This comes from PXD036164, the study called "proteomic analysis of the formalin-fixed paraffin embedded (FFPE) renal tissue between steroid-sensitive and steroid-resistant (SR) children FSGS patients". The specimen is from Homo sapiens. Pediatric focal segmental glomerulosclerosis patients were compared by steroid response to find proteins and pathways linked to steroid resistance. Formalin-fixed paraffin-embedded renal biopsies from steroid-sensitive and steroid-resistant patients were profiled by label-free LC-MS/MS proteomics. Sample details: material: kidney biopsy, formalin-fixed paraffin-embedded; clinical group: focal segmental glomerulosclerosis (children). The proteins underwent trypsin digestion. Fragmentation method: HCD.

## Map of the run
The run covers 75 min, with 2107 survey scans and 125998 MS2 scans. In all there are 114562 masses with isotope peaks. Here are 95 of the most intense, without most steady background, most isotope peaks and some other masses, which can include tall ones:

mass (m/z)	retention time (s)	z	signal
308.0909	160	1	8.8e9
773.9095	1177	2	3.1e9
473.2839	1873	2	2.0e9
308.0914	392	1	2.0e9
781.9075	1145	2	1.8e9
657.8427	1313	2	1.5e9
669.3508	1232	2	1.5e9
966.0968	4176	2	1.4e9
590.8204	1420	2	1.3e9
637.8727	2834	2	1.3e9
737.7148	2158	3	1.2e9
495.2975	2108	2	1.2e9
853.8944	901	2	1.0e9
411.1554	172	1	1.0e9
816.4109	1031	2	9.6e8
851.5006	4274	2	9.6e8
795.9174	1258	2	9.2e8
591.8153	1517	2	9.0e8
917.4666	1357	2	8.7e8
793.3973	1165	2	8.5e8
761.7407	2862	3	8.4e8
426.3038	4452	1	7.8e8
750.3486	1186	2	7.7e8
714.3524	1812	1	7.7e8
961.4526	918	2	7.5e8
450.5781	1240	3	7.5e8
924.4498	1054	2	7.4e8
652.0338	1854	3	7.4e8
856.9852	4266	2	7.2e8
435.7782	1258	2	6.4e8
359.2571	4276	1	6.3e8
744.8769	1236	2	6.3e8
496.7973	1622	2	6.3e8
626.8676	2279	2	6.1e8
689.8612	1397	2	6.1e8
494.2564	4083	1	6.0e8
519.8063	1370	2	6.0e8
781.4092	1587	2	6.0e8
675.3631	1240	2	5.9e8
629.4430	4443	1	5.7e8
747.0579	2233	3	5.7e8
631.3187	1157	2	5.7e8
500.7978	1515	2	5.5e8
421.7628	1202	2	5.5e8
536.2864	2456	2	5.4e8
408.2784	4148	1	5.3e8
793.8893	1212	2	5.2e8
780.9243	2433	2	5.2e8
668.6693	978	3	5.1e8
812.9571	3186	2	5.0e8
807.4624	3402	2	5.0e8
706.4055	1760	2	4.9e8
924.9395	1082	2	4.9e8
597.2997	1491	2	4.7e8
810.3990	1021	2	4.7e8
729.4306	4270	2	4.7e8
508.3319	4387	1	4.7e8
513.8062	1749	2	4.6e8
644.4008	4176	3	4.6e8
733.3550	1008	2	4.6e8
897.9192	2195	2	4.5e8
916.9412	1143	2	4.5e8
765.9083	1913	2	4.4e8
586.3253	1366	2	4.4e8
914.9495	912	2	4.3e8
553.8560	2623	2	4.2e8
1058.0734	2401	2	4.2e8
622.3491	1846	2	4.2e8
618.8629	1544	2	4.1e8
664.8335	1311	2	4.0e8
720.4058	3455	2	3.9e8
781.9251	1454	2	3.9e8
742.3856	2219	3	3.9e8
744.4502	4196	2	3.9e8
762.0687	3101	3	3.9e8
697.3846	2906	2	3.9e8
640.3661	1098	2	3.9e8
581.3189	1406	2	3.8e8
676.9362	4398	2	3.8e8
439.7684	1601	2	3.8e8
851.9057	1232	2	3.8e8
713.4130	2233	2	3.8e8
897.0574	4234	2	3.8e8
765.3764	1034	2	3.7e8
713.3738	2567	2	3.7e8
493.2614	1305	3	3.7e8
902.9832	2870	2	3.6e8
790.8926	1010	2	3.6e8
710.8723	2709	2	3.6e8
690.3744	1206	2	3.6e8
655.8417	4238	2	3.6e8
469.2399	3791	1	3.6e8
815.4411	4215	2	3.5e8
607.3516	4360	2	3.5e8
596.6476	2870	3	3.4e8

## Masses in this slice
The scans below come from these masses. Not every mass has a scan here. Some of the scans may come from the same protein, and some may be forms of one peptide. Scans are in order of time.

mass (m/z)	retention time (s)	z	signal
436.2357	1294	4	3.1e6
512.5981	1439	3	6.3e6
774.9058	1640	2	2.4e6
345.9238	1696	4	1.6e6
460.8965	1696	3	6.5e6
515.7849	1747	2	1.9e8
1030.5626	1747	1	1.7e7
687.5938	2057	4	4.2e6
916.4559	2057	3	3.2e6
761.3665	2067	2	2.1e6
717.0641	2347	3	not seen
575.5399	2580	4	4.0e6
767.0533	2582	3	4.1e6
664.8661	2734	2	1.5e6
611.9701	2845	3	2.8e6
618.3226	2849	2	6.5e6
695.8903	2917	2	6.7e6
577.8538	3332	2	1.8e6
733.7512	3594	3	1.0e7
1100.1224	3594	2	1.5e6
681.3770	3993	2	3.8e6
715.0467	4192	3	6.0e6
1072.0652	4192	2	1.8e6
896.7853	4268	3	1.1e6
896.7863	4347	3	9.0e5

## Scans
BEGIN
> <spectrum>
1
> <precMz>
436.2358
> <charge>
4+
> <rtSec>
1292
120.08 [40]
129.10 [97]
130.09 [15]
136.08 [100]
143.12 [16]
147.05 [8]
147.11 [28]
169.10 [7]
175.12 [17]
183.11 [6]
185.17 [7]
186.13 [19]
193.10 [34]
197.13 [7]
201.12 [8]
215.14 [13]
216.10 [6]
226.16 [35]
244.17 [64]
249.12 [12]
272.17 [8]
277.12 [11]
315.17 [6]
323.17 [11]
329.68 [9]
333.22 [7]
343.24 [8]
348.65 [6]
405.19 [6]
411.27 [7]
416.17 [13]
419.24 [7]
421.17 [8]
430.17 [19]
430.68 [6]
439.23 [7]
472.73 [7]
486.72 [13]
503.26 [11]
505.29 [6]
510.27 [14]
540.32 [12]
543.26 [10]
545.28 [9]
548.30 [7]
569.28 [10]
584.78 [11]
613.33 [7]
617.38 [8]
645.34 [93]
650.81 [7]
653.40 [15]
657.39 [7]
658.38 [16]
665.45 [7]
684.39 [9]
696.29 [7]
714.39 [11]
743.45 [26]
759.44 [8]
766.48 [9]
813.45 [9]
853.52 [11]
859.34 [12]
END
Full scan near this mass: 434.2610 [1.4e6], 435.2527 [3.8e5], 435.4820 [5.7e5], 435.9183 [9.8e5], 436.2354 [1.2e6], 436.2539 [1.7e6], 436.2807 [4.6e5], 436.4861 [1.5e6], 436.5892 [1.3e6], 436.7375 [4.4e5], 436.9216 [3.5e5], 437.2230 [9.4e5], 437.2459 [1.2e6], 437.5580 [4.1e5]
Putative peptide: YGGHGYSHILTNVVPK (prob. 90%)
Protein: N-acetyltaurine hydrolase (PTER, Q96BW5)
Identified fragments: Y immonium (136.08), y1-H2O (129.10), y2 (244.17), y2-H2O (226.16), a2 (193.10), y1 (147.11), b8++ (430.17), y1-NH3 (130.09), b9++ (486.72), b8 (859.34), b11-H2O++ (584.78), b10++ (543.26), y3 (343.24), b8-H2O++ (421.17), b12++ (650.81), y6 (657.39), TNV internal (315.17)

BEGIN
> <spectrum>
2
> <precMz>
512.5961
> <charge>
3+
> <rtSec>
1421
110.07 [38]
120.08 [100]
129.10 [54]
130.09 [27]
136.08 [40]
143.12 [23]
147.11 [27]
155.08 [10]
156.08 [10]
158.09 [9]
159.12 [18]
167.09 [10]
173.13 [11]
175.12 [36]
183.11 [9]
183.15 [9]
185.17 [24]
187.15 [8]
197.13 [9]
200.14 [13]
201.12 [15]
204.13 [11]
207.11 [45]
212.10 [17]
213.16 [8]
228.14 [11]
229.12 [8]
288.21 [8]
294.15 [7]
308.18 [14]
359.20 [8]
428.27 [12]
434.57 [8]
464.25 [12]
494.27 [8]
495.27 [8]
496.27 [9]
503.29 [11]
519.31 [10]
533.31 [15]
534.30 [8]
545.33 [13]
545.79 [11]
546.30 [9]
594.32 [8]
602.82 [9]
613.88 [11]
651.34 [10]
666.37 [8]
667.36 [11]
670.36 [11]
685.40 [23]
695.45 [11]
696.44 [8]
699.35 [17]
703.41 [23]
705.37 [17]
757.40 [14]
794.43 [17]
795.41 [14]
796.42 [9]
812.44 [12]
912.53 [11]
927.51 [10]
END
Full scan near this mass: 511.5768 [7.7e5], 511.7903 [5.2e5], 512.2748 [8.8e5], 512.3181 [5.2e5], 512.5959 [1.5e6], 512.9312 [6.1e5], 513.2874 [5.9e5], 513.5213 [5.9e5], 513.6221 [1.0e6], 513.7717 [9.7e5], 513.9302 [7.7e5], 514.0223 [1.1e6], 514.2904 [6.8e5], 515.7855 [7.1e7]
Putative peptide: SFPNYGLSHGLTSR (prob. 99%)
Protein: Haloacid dehalogenase-like hydrolase domain-containing protein 3 (HDHD3, Q9BSH5)
Identified fragments: F immonium (120.08), a2 (207.11), Y immonium (136.08), H immonium (110.07), y1 (175.12), y5 (533.31), y7 (757.40), y9++ (464.25), y10++ (545.79), y6 (670.36), y12++ (651.34), y9 (927.51), y11++ (602.82), y1-NH3 (158.09), GLTS internal (359.20)

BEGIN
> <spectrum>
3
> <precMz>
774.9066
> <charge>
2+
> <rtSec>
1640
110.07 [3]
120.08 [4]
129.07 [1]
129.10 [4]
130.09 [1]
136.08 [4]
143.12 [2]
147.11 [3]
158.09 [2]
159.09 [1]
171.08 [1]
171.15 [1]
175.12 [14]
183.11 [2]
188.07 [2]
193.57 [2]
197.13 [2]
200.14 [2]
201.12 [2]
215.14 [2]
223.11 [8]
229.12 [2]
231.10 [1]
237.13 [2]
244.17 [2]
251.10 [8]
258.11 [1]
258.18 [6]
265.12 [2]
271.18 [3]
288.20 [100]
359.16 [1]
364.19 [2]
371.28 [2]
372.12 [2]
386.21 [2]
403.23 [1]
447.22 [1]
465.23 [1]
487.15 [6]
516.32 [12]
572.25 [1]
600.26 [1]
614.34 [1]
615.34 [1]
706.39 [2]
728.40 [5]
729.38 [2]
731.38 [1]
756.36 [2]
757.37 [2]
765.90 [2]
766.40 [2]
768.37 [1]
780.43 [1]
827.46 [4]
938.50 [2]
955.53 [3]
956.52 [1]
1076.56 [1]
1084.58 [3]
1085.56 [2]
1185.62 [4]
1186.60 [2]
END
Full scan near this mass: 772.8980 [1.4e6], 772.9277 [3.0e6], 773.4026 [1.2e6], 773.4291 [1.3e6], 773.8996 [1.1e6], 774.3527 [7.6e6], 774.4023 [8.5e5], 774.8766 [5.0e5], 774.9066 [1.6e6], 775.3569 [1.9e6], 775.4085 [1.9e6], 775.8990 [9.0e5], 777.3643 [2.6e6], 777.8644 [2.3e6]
Putative peptide: unidentified

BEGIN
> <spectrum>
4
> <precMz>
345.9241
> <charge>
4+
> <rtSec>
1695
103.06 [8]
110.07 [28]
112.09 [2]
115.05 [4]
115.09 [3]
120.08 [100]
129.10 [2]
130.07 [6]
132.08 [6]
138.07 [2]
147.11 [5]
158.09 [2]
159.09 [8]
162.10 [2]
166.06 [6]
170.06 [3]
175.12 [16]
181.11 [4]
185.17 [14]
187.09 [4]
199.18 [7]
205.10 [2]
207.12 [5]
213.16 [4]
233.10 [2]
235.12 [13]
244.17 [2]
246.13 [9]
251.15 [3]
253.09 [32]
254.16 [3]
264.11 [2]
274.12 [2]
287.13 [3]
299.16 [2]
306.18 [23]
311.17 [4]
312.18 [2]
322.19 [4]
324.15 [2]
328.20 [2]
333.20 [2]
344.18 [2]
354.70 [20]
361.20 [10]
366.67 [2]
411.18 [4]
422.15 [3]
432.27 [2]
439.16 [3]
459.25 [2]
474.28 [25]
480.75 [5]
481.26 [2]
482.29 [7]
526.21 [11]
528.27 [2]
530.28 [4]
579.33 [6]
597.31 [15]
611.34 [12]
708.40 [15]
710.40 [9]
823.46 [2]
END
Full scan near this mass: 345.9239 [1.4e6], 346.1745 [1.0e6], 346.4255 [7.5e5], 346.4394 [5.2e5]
Putative peptide: FSWHDPHLWR (prob. 99%)
Protein: Protein amnionless (AMN, Q9BXJ7)
Identified fragments: F immonium (120.08), HD internal (253.09), H immonium (110.07), y3 (474.28), y4++ (306.18), y5++ (354.70), y1 (175.12), y5 (708.40), PH internal (235.12), y4 (611.34), SWHD internal (526.21), y2 (361.20), SW-CO internal (246.13), W immonium (159.09), y7++ (480.75), SWH internal (411.18), HL internal (251.15), WH internal (324.15), SW internal (274.12), y1-NH3 (158.09), R-NH3 immonium (112.09), y2-NH3 (344.18)

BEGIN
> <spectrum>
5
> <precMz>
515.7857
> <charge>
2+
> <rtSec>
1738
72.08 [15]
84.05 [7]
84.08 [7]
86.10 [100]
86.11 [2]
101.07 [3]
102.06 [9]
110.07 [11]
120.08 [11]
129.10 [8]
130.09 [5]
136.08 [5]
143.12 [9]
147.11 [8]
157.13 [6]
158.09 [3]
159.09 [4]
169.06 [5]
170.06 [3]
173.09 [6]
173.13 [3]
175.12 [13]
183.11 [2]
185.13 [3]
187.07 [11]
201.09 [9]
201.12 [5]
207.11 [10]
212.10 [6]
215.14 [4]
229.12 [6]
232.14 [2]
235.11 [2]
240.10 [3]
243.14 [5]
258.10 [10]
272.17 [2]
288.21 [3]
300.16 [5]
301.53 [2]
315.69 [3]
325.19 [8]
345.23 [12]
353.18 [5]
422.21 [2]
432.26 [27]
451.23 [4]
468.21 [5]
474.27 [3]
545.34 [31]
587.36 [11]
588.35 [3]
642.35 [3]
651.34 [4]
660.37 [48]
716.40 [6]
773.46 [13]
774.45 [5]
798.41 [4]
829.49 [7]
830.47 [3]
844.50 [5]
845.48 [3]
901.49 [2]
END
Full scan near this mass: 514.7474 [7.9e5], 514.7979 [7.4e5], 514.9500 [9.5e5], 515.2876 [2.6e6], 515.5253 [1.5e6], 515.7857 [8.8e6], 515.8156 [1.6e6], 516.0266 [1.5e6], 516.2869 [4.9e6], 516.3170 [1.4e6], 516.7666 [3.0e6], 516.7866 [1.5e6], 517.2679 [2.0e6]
Putative peptide: EGALDLSGLR (prob. 99%)
Protein: Phosphoenolpyruvate carboxykinase [GTP], mitochondrial (PCK2, Q16822)
Identified fragments: L/I immonium (86.10), y6 (660.37), y5 (545.34), y4 (432.26), y1 (175.12), y7 (773.46), y3 (345.23), b2 (187.07), a1 (102.06), E-H2O immonium (84.05), LD internal (229.12), AL-CO internal (157.13), b2-H2O (169.06), b5-H2O (468.21), b4-H2O (353.18), y8 (844.50), LS internal (201.12), y6-H2O (642.35), AL internal (185.13), b3-H2O (240.10), y1-NH3 (158.09), y2 (288.21), LS-CO internal (173.13), LS-H2O internal (183.11)

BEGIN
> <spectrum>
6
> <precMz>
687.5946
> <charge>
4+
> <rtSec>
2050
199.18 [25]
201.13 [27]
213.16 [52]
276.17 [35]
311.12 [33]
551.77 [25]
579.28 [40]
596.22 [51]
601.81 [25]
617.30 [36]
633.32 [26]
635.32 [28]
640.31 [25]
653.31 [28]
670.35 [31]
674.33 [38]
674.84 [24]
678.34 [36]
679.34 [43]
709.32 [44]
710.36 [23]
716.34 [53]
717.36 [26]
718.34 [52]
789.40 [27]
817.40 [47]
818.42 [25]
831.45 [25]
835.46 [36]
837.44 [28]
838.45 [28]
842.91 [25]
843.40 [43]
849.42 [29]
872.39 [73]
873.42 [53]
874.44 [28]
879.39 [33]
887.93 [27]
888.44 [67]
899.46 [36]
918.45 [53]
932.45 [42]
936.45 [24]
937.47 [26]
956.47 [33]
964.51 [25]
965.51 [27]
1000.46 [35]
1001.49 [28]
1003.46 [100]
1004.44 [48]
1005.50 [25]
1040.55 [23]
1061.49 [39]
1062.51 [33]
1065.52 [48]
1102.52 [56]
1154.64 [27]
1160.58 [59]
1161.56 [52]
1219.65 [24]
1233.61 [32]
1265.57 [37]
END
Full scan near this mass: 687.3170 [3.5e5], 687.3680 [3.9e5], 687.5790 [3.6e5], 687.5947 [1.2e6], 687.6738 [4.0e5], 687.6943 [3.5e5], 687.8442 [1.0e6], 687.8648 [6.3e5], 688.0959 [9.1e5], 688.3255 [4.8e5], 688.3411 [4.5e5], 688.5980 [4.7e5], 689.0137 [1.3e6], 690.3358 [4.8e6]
Putative peptide: LAEETGVHIISGAGFYVDATHSSETR (prob. 90%)
Protein: N-acetyltaurine hydrolase (PTER, Q96BW5)
Identified fragments: y9 (1003.46), y8 (888.44), y10 (1102.52), y6 (716.34), y20-NH3++ (1065.52), y7 (817.40), y5 (579.28), y11 (1265.57), y2 (276.17), y10++ (551.77)

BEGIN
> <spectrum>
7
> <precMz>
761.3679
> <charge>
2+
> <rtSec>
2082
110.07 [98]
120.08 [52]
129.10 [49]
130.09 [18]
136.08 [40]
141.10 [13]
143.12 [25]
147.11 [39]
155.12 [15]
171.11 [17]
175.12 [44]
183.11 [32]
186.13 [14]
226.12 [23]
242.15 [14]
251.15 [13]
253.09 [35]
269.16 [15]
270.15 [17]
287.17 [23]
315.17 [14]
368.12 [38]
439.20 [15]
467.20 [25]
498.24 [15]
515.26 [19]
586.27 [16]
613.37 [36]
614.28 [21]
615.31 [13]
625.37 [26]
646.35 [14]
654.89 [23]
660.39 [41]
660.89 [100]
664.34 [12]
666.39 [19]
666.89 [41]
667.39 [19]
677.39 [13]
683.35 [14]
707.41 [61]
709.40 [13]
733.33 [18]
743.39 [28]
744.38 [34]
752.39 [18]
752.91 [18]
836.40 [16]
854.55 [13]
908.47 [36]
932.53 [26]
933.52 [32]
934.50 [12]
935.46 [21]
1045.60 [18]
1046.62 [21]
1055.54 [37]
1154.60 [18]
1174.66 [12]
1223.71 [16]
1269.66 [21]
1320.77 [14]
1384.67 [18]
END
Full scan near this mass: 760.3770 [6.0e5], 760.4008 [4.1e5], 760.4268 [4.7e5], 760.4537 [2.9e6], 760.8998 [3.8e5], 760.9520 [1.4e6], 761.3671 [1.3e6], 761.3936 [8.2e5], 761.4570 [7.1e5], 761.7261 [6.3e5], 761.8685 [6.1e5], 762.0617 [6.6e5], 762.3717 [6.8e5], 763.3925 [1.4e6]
Putative peptide: HDDVFFPPSASFR (prob. 99%)
Protein: Protein amnionless (AMN, Q9BXJ7)
Identified fragments: H immonium (110.07), F immonium (120.08), y1 (175.12), b3 (368.12), y9 (1055.54), y8 (908.47), b2 (253.09), y7-NH3 (744.38), y7-H2O (743.39), b4 (467.20), y12 (1384.67), y10 (1154.60), y6 (664.34)

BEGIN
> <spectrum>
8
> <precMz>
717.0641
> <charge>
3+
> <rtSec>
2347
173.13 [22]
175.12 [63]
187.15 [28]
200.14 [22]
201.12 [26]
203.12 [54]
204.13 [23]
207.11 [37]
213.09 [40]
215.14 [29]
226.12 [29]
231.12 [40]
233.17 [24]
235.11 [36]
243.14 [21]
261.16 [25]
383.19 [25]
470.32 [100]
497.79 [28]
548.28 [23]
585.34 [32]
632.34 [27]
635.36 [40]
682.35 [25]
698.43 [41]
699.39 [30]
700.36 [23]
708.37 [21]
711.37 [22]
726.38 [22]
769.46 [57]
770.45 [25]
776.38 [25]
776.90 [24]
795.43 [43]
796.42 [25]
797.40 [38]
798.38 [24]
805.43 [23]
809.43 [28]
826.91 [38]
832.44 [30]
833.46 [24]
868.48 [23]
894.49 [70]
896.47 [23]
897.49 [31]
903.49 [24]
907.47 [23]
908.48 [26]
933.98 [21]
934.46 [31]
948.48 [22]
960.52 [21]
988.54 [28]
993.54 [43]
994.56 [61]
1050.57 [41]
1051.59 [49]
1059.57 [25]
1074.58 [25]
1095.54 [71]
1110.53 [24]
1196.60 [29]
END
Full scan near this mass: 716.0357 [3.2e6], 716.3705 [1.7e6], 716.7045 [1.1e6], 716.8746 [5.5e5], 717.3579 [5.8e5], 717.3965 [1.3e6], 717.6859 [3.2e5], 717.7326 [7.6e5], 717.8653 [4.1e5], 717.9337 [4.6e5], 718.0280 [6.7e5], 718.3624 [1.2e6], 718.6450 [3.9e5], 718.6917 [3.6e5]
Putative peptide: [Carbamidomethyl]-AVGMHSFLVVGPQALDPVVR (prob. 25%); AVGMH[Carbamidomethyl]SFLVVGPQALDPVVR (prob. 10%)
Protein: Haloacid dehalogenase-like hydrolase domain-containing protein 3 (HDHD3, Q9BSH5), if the peptide is right
Identified fragments for the first candidate: y4 (470.32), y1 (175.12), y9 (994.56), y7 (769.46), y10 (1051.59), y6 (698.43), y5 (585.34), y9++ (497.79), b13-NH3++ (682.35), b14++ (726.38), a2 (200.14)

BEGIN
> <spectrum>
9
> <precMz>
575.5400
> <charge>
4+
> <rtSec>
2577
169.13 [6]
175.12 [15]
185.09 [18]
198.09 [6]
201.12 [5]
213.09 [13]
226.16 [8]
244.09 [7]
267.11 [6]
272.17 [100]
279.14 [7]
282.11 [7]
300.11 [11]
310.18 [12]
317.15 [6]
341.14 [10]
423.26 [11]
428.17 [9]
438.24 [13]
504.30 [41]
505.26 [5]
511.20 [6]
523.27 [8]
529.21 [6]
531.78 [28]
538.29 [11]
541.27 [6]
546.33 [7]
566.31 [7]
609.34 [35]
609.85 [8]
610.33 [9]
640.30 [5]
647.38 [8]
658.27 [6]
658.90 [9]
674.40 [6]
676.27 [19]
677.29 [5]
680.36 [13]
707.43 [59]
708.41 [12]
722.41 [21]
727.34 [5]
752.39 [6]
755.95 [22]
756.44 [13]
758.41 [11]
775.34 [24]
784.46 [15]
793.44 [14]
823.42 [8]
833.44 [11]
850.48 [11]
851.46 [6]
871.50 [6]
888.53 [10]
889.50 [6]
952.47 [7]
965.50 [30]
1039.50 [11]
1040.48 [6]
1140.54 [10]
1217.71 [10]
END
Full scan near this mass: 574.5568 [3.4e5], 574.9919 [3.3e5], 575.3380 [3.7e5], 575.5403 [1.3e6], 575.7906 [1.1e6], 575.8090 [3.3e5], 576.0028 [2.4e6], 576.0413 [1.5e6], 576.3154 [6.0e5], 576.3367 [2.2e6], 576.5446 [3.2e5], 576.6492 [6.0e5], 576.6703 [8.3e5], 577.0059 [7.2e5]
Putative peptide: EHFDFVLTSEAAGWPKPDPR (prob. 90%)
Protein: Haloacid dehalogenase-like hydrolase domain-containing protein 3 (HDHD3, Q9BSH5)
Identified fragments: y2 (272.17), b6 (775.34), b5 (676.27), y1 (175.12), PKPD internal (438.24), b4 (529.21), b2 (267.11), b5-H2O (658.27)

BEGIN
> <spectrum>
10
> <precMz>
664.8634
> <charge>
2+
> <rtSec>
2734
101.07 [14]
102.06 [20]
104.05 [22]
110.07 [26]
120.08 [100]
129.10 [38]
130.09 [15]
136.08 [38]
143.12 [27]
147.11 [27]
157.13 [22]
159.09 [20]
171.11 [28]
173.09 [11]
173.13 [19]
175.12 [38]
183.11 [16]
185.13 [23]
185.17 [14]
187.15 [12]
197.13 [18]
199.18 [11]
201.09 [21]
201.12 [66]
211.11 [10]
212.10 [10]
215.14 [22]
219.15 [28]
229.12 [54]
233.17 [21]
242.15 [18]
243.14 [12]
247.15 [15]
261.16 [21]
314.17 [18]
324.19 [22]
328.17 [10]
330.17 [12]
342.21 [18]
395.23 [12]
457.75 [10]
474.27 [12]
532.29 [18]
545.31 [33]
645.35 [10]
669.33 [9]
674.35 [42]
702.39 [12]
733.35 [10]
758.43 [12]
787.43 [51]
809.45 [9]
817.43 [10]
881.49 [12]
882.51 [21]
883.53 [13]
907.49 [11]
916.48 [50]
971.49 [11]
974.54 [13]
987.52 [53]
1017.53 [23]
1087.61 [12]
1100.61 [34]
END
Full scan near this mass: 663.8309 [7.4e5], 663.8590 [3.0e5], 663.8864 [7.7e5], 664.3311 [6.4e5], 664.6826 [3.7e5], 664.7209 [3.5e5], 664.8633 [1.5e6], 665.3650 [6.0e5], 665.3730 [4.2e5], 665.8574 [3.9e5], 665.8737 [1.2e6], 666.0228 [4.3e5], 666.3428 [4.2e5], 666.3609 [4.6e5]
Putative peptide: EVLAELEALE[Carbamidomethyl]R (prob. 75%)
Protein: Phosphoenolpyruvate carboxykinase [GTP], mitochondrial (PCK2, Q16822), if the peptide is right
Identified fragments: a2 (201.12), b2 (229.12), y8 (987.52), y6 (787.43), y7 (916.48), y5 (674.35), y1 (175.12), y9 (1100.61), y4 (545.31), b3-H2O (324.19), a1 (102.06), LAE internal (314.17), b3 (342.21), b4-H2O (395.23), y3 (474.27), b2-H2O (211.11)

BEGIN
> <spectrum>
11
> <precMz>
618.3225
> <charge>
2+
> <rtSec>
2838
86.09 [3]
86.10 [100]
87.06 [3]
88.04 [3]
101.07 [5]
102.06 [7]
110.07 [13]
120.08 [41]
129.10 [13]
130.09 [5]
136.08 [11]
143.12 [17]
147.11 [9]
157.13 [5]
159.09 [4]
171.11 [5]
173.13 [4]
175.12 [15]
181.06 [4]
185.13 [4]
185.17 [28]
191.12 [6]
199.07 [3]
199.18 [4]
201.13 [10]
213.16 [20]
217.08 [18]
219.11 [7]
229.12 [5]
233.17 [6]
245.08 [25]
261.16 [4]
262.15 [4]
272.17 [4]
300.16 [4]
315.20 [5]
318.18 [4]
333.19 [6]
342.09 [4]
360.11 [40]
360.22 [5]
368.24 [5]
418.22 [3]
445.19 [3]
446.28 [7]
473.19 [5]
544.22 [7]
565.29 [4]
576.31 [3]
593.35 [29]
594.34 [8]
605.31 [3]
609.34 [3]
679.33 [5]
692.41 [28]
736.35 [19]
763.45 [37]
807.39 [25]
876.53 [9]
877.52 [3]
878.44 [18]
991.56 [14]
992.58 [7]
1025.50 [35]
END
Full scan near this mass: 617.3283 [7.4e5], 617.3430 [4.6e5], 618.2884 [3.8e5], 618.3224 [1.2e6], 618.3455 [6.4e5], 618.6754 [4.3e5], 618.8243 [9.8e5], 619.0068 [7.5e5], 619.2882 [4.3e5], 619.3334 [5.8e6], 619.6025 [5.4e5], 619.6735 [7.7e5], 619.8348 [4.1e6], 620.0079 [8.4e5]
Putative peptide: DEDLAVFLASR (prob. 99%)
Protein: Protein amnionless (AMN, Q9BXJ7)
Identified fragments: L/I immonium (86.10), F immonium (120.08), b3 (360.11), y7 (763.45), y5 (593.35), y6 (692.41), b2 (245.08), a2 (217.08), AV-CO internal (143.12), y1 (175.12), y9 (991.56), DL-CO internal (201.13), y8 (876.53), y4 (446.28), b5 (544.22), E immonium (102.06), y3 (333.19), FL-CO internal (233.17), LA-CO internal (157.13), DL internal (229.12), b4 (473.19), AV internal (171.11), DLA internal (300.16), LA internal (185.13), b3-H2O (342.09), y2 (262.15), FL internal (261.16), a4 (445.19), a1 (88.04)

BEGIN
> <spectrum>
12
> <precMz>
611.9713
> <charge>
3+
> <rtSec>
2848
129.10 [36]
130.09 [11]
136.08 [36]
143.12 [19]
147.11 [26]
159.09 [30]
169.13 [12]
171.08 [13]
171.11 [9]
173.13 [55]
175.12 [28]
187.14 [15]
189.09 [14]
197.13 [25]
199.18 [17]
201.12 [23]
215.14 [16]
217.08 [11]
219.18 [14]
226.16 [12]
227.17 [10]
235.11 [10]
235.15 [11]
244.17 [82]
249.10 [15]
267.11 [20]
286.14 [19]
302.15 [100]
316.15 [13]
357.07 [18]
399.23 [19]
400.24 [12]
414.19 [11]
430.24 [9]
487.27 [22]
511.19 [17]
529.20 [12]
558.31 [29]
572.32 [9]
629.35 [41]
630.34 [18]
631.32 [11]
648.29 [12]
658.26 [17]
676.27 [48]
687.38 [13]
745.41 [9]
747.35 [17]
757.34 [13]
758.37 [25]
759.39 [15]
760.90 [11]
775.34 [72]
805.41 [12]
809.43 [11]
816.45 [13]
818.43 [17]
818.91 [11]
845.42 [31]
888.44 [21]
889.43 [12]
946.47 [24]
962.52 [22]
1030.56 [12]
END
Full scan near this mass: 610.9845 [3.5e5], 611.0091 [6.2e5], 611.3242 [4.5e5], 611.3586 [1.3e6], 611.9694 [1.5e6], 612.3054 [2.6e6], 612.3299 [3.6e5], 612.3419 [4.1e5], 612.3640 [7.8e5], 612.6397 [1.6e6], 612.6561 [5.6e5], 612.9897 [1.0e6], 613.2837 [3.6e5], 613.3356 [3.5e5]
Relative to scan 9, the neutral mass is about 465.24 Da lighter. The peaks in common include scan 9's b2, b4, b5 and b6.
Putative peptide: EHFDFVLTSEAAGWPK (prob. 99%)
Protein: Haloacid dehalogenase-like hydrolase domain-containing protein 3 (HDHD3, Q9BSH5)
Identified fragments: y2 (244.17), b6 (775.34), b5 (676.27), y6 (629.35), y1-H2O (129.10), y8 (845.42), W immonium (159.09), y5 (558.31), y1 (147.11), y7 (758.37), LT-H2O internal (197.13), y9 (946.47), y4 (487.27), b7 (888.44), b2 (267.11), b5-H2O (658.26), a6 (747.35), b4-H2O (511.19), LT internal (215.14), b2-H2O (249.10), LT-CO internal (187.14), TS internal (189.09), b6-H2O (757.34), TS-H2O internal (171.08), b4 (529.20), y1-NH3 (130.09), SE internal (217.08), y3 (430.24)

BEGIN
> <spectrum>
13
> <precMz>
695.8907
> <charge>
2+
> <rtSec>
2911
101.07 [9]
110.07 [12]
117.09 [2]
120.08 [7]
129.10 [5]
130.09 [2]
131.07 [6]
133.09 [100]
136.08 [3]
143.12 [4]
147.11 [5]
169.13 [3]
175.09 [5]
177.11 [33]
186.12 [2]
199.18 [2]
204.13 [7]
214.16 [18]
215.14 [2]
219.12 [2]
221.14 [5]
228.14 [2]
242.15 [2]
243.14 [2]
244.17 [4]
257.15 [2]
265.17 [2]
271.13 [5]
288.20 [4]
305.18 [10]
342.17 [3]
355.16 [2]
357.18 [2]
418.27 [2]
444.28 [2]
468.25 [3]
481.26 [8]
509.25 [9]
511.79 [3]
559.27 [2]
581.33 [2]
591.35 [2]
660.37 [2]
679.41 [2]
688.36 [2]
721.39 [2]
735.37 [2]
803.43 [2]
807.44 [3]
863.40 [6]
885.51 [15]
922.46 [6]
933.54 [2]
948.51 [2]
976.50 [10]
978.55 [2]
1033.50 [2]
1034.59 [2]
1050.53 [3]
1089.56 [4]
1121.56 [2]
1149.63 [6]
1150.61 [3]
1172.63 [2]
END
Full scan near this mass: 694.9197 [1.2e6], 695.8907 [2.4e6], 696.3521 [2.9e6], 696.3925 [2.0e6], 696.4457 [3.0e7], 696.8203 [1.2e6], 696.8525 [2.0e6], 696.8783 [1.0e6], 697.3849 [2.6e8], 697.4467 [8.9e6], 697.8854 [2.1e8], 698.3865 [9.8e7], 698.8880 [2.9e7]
Putative peptide: [Carbamidomethyl]-AIDTTQLFSLPK (prob. 75%)
Protein: Phosphoenolpyruvate carboxykinase [GTP], mitochondrial (PCK2, Q16822), if the peptide is right
Identified fragments: a2 (214.16), a1 (101.07), F immonium (120.08), y10 (1149.63), y1-H2O (129.10), y1 (147.11), y2 (244.17), b2 (242.15), y8 (933.54), y1-NH3 (130.09), y9 (1034.59), b5 (559.27), b3 (357.18), y4 (444.28), y5 (591.35)

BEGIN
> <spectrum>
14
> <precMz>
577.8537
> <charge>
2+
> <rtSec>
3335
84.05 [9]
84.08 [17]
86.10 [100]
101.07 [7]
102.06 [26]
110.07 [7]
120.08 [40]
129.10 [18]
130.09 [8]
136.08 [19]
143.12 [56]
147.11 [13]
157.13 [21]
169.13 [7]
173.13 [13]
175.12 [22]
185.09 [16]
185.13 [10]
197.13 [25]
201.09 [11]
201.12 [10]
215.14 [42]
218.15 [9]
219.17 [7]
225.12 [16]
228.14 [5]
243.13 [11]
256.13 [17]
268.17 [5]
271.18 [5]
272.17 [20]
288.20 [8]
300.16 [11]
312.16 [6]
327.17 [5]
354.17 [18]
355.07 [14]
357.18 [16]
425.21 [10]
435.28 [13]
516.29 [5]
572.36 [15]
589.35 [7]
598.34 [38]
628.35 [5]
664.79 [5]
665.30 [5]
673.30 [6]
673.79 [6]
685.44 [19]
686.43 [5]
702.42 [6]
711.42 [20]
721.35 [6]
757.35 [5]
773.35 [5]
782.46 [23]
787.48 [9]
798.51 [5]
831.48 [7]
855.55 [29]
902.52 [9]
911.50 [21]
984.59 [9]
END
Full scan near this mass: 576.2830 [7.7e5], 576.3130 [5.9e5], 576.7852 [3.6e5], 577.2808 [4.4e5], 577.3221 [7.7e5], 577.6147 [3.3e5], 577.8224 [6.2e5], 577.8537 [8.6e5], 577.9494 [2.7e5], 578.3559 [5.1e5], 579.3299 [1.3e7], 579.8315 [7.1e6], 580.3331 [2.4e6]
Putative peptide: [Carbamidomethyl]-LEGILGGLGLR (prob. 90%)
Protein: Haloacid dehalogenase-like hydrolase domain-containing protein 3 (HDHD3, Q9BSH5)
Identified fragments: L/I immonium (86.10), a1 (143.12), y9 (855.55), E immonium (102.06), y1 (175.12), a2 (272.17), y7 (685.44), b3 (357.18), y6 (572.36), b2 (300.16), E-H2O immonium (84.05), y10 (984.59), y2 (288.20), LGG internal (228.14), y8 (798.51), y2-NH3 (271.18)

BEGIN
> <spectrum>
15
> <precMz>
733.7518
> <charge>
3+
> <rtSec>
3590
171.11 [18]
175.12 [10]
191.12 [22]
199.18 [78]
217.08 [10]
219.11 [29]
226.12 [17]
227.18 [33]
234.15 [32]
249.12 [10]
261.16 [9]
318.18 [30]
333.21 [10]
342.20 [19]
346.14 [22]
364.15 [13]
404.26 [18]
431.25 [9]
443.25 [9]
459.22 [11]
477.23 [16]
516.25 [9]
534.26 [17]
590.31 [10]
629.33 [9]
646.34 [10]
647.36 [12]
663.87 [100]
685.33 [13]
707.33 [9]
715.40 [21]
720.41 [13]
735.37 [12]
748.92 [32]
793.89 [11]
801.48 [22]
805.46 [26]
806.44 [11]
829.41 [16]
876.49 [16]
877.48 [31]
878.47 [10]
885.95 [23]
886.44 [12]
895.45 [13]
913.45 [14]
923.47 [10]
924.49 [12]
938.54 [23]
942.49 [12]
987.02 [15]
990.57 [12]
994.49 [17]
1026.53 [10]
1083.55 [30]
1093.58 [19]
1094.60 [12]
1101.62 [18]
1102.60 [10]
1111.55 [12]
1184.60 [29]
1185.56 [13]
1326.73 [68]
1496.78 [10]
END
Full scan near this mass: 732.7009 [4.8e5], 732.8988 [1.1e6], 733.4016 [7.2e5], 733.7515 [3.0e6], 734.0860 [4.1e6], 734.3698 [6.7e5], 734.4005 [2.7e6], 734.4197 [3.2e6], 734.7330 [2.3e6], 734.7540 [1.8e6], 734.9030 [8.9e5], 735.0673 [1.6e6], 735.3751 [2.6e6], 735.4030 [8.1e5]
Putative peptide: ILDTFLGLPQYHGLQVAVSK (prob. 99%)
Protein: Protein amnionless (AMN, Q9BXJ7)
Identified fragments: y12++ (663.87), a2 (199.18), y12 (1326.73), b2 (227.18), y14++ (748.92), y2 (234.15), FLG internal (318.18), y15++ (805.46), y9 (938.54), DTF-H2O internal (346.14), y8 (801.48), b3 (342.20), LG internal (171.11), y10 (1101.62), PQ internal (226.12), LDTF internal (477.23), y18++ (987.02), y13++ (720.41), DTF internal (364.15), b5 (590.31), DT internal (217.08), y3 (333.21), TF internal (249.12), b4 (443.25), FL internal (261.16)

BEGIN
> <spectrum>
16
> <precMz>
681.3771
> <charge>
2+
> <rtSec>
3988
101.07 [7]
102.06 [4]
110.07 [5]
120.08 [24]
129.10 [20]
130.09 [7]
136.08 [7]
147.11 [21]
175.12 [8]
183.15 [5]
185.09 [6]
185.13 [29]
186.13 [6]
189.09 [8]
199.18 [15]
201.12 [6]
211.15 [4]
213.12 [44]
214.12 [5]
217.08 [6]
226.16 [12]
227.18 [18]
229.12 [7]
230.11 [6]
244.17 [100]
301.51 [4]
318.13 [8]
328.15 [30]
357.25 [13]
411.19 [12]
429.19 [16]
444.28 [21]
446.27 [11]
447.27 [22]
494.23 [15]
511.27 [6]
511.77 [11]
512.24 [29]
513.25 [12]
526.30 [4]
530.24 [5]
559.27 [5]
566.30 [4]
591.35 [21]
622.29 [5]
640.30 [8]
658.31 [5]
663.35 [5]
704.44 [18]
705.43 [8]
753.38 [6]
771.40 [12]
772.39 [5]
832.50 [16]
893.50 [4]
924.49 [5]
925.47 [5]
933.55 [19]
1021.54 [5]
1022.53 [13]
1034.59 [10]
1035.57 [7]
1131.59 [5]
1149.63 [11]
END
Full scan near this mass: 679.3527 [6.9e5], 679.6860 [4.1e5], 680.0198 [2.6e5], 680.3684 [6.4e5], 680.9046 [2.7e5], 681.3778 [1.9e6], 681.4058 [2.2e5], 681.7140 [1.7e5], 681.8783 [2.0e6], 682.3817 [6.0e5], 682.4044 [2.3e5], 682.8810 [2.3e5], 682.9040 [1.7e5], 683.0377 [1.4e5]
Putative peptide: [Formyl]-AIDTTQLFSLPK (prob. 90%)
Protein: Phosphoenolpyruvate carboxykinase [GTP], mitochondrial (PCK2, Q16822)
Identified fragments: y2 (244.17), b2 (213.12), b3 (328.15), b5-H2O (512.24), a2 (185.13), F immonium (120.08), y5 (591.35), y4 (444.28), y1 (147.11), y1-H2O (129.10), y8 (933.55), y6 (704.44), y7 (832.50), b4 (429.19), y3 (357.25), y2-H2O (226.16), b7 (771.40), b4-H2O (411.19), y10 (1149.63), y9 (1034.59), b6-H2O (640.30), DTT internal (318.13), DT-CO internal (189.09), y1-NH3 (130.09), ID internal (229.12), Q immonium (101.07), DT internal (217.08), b7-H2O (753.38), SL internal (201.12), TQ internal (230.11), y10-H2O (1131.59), LP-CO internal (183.15), b5 (530.24), b6 (658.31), LP internal (211.15), y10-H2O++ (566.30)

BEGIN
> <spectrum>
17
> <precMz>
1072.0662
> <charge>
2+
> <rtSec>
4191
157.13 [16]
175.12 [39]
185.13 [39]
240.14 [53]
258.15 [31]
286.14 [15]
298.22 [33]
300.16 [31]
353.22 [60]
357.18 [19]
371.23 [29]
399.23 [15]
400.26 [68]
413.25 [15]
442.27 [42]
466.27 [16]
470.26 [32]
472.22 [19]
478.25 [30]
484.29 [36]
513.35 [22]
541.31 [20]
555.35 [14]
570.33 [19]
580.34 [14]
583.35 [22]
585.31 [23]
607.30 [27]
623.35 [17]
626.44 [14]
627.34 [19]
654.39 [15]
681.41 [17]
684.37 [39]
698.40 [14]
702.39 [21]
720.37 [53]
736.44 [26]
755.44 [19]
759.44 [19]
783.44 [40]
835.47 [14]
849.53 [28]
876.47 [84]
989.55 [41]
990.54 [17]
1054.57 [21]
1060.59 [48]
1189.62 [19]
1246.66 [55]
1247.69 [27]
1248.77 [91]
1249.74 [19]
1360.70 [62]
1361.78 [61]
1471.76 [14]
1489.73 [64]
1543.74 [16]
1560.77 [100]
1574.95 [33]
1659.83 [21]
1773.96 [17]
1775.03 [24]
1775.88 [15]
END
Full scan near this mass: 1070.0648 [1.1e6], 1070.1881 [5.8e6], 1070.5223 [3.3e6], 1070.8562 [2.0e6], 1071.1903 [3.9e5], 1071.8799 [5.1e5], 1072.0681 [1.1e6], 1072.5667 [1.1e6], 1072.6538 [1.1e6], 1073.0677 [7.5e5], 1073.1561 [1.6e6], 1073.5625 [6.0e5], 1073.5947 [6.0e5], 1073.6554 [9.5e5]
Putative peptide: ALLADVAENGEALGVLEATMR (prob. 99%)
Protein: Protein amnionless (AMN, Q9BXJ7)
Identified fragments: y15 (1560.77), y8 (876.47), y14 (1489.73), y13 (1360.70), y12 (1246.66), y6 (720.37), y10 (1060.59), y9 (989.55), b8 (783.44), y1 (175.12), b2 (185.13), b5 (484.29), b3 (298.22), LAD internal (300.16), y4 (478.25), y5 (607.30), b6 (583.35), y16 (1659.83), y11 (1189.62), ADVA internal (357.18), b5-H2O (466.27), y15-NH3 (1543.74), a2 (157.13), b7 (654.39), LLAD internal (413.25), LADV internal (399.23)

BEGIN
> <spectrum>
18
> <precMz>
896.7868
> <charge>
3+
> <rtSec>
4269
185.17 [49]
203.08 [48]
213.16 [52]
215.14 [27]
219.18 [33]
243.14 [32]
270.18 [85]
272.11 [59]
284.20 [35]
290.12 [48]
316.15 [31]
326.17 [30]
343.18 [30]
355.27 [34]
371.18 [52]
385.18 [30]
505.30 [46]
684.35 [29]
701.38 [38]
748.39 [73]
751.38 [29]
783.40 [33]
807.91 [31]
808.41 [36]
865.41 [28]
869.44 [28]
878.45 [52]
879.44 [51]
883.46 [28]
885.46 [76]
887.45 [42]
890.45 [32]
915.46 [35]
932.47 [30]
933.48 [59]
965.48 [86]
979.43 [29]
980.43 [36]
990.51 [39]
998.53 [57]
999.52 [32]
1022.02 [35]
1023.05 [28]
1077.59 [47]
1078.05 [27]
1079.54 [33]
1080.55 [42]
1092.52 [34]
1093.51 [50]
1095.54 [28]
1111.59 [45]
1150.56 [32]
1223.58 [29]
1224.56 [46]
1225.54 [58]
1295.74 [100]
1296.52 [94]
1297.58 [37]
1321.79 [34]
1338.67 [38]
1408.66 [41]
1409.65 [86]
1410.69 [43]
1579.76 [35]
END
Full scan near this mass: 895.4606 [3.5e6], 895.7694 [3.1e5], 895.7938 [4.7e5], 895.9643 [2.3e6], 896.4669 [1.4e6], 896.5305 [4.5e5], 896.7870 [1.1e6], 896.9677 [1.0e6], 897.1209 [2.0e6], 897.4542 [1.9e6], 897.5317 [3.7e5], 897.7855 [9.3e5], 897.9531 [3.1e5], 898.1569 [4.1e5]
Putative peptide: AMSVEQLTDVLM[Oxidation]NEILHGADGTSIK (prob. 99%)
Protein: N-acetyltaurine hydrolase (PTER, Q96BW5)
Identified fragments: y18++ (965.48), y9 (885.46), y8 (748.39), y18-CH4SO++ (933.48), b3-H2O (272.11), y10 (998.53), b4-H2O (371.18), b2 (203.08), b3 (290.12), y5 (505.30), y11 (1111.59), y15++ iso1 (808.41), y19++ (1022.02), b20++ (1092.52), y21++ (1150.56), SVE internal (316.15), y15++ (807.91), y14++ (751.38)

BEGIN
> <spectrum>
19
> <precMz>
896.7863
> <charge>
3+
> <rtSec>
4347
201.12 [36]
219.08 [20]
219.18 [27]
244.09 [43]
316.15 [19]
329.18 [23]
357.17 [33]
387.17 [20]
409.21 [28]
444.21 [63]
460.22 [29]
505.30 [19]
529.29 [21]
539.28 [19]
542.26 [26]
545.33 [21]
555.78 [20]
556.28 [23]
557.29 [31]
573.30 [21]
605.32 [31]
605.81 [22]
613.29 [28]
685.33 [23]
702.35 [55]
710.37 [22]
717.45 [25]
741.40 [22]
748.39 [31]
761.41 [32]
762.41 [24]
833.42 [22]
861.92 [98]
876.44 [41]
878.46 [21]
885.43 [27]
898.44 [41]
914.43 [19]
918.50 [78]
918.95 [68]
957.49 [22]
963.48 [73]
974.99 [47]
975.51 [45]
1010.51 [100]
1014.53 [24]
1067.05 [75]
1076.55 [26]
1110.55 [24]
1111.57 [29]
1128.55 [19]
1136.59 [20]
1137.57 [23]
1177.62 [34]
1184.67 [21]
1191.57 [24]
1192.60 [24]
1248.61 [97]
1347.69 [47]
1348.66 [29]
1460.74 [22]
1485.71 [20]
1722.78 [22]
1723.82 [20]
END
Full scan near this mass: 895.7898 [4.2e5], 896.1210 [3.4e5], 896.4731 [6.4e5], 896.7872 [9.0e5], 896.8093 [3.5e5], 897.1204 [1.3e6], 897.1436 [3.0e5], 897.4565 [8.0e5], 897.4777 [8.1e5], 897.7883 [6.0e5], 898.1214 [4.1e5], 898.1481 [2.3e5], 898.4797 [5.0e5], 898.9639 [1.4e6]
Putative peptide: AM[Oxidation]SVEQLTDVLMNEILHGADGTSIK (prob. 90%)
Protein: N-acetyltaurine hydrolase (PTER, Q96BW5)
Identified fragments: y17-NH3++ (898.44), y8 (748.39), y9 (885.43), y18++ (957.49), y14 (1485.71), b2 (219.08), b4-H2O (387.17), y5 (505.30)

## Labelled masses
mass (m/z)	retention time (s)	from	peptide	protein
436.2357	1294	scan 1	YGGHGYSHILTNVVPK	PTER
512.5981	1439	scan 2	SFPNYGLSHGLTSR	HDHD3
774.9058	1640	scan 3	unknown	-
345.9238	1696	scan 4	FSWHDPHLWR	AMN
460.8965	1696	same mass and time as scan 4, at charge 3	FSWHDPHLWR	AMN
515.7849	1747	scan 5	EGALDLSGLR	PCK2
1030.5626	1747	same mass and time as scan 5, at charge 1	EGALDLSGLR	PCK2
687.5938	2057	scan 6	LAEETGVHIISGAGFYVDATHSSETR	PTER
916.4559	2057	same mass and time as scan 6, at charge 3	LAEETGVHIISGAGFYVDATHSSETR	PTER
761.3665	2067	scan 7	HDDVFFPPSASFR	AMN
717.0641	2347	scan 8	[Carbamidomethyl]-AVGMHSFLVVGPQALDPVVR (only a guess)	HDHD3, if the peptide is right
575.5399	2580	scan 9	EHFDFVLTSEAAGWPKPDPR	HDHD3
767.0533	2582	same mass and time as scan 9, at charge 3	EHFDFVLTSEAAGWPKPDPR	HDHD3
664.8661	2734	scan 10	EVLAELEALE[Carbamidomethyl]R (uncertain)	PCK2, if the peptide is right
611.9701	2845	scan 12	EHFDFVLTSEAAGWPK	HDHD3
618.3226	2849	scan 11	DEDLAVFLASR	AMN
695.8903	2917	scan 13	[Carbamidomethyl]-AIDTTQLFSLPK (uncertain)	PCK2, if the peptide is right
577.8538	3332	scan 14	[Carbamidomethyl]-LEGILGGLGLR	HDHD3
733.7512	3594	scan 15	ILDTFLGLPQYHGLQVAVSK	AMN
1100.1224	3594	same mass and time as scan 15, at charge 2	ILDTFLGLPQYHGLQVAVSK	AMN
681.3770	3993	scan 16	[Formyl]-AIDTTQLFSLPK	PCK2
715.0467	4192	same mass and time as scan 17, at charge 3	ALLADVAENGEALGVLEATMR	AMN
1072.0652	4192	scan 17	ALLADVAENGEALGVLEATMR	AMN
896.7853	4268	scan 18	AMSVEQLTDVLM[Oxidation]NEILHGADGTSIK	PTER
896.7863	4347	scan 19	AM[Oxidation]SVEQLTDVLMNEILHGADGTSIK	PTER

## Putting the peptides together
- Scans 1, 6, 18 and 19: 3 peptides of N-acetyltaurine hydrolase (PTER, Q96BW5). These scans cover residues 113-163 and 308-323 of its 349 residues.
- Scans 2, 9, 12 and 14: 4 peptides of Haloacid dehalogenase-like hydrolase domain-containing protein 3 (HDHD3, Q9BSH5). These scans cover residues 59-72 and 141-171 of its 251 residues. Scan 8 may belong here too.
- Scans 4, 7, 11, 15 and 17: 5 peptides of Protein amnionless (AMN, Q9BXJ7). These scans cover residues 110-119, 139-151, 176-186, 274-293 and 327-347 of its 453 residues.
- Scans 5 and 16: 2 peptides of Phosphoenolpyruvate carboxykinase [GTP], mitochondrial (PCK2, Q16822). These scans cover residues 579-600 of its 640 residues. Scans 10 and 13 may belong here too.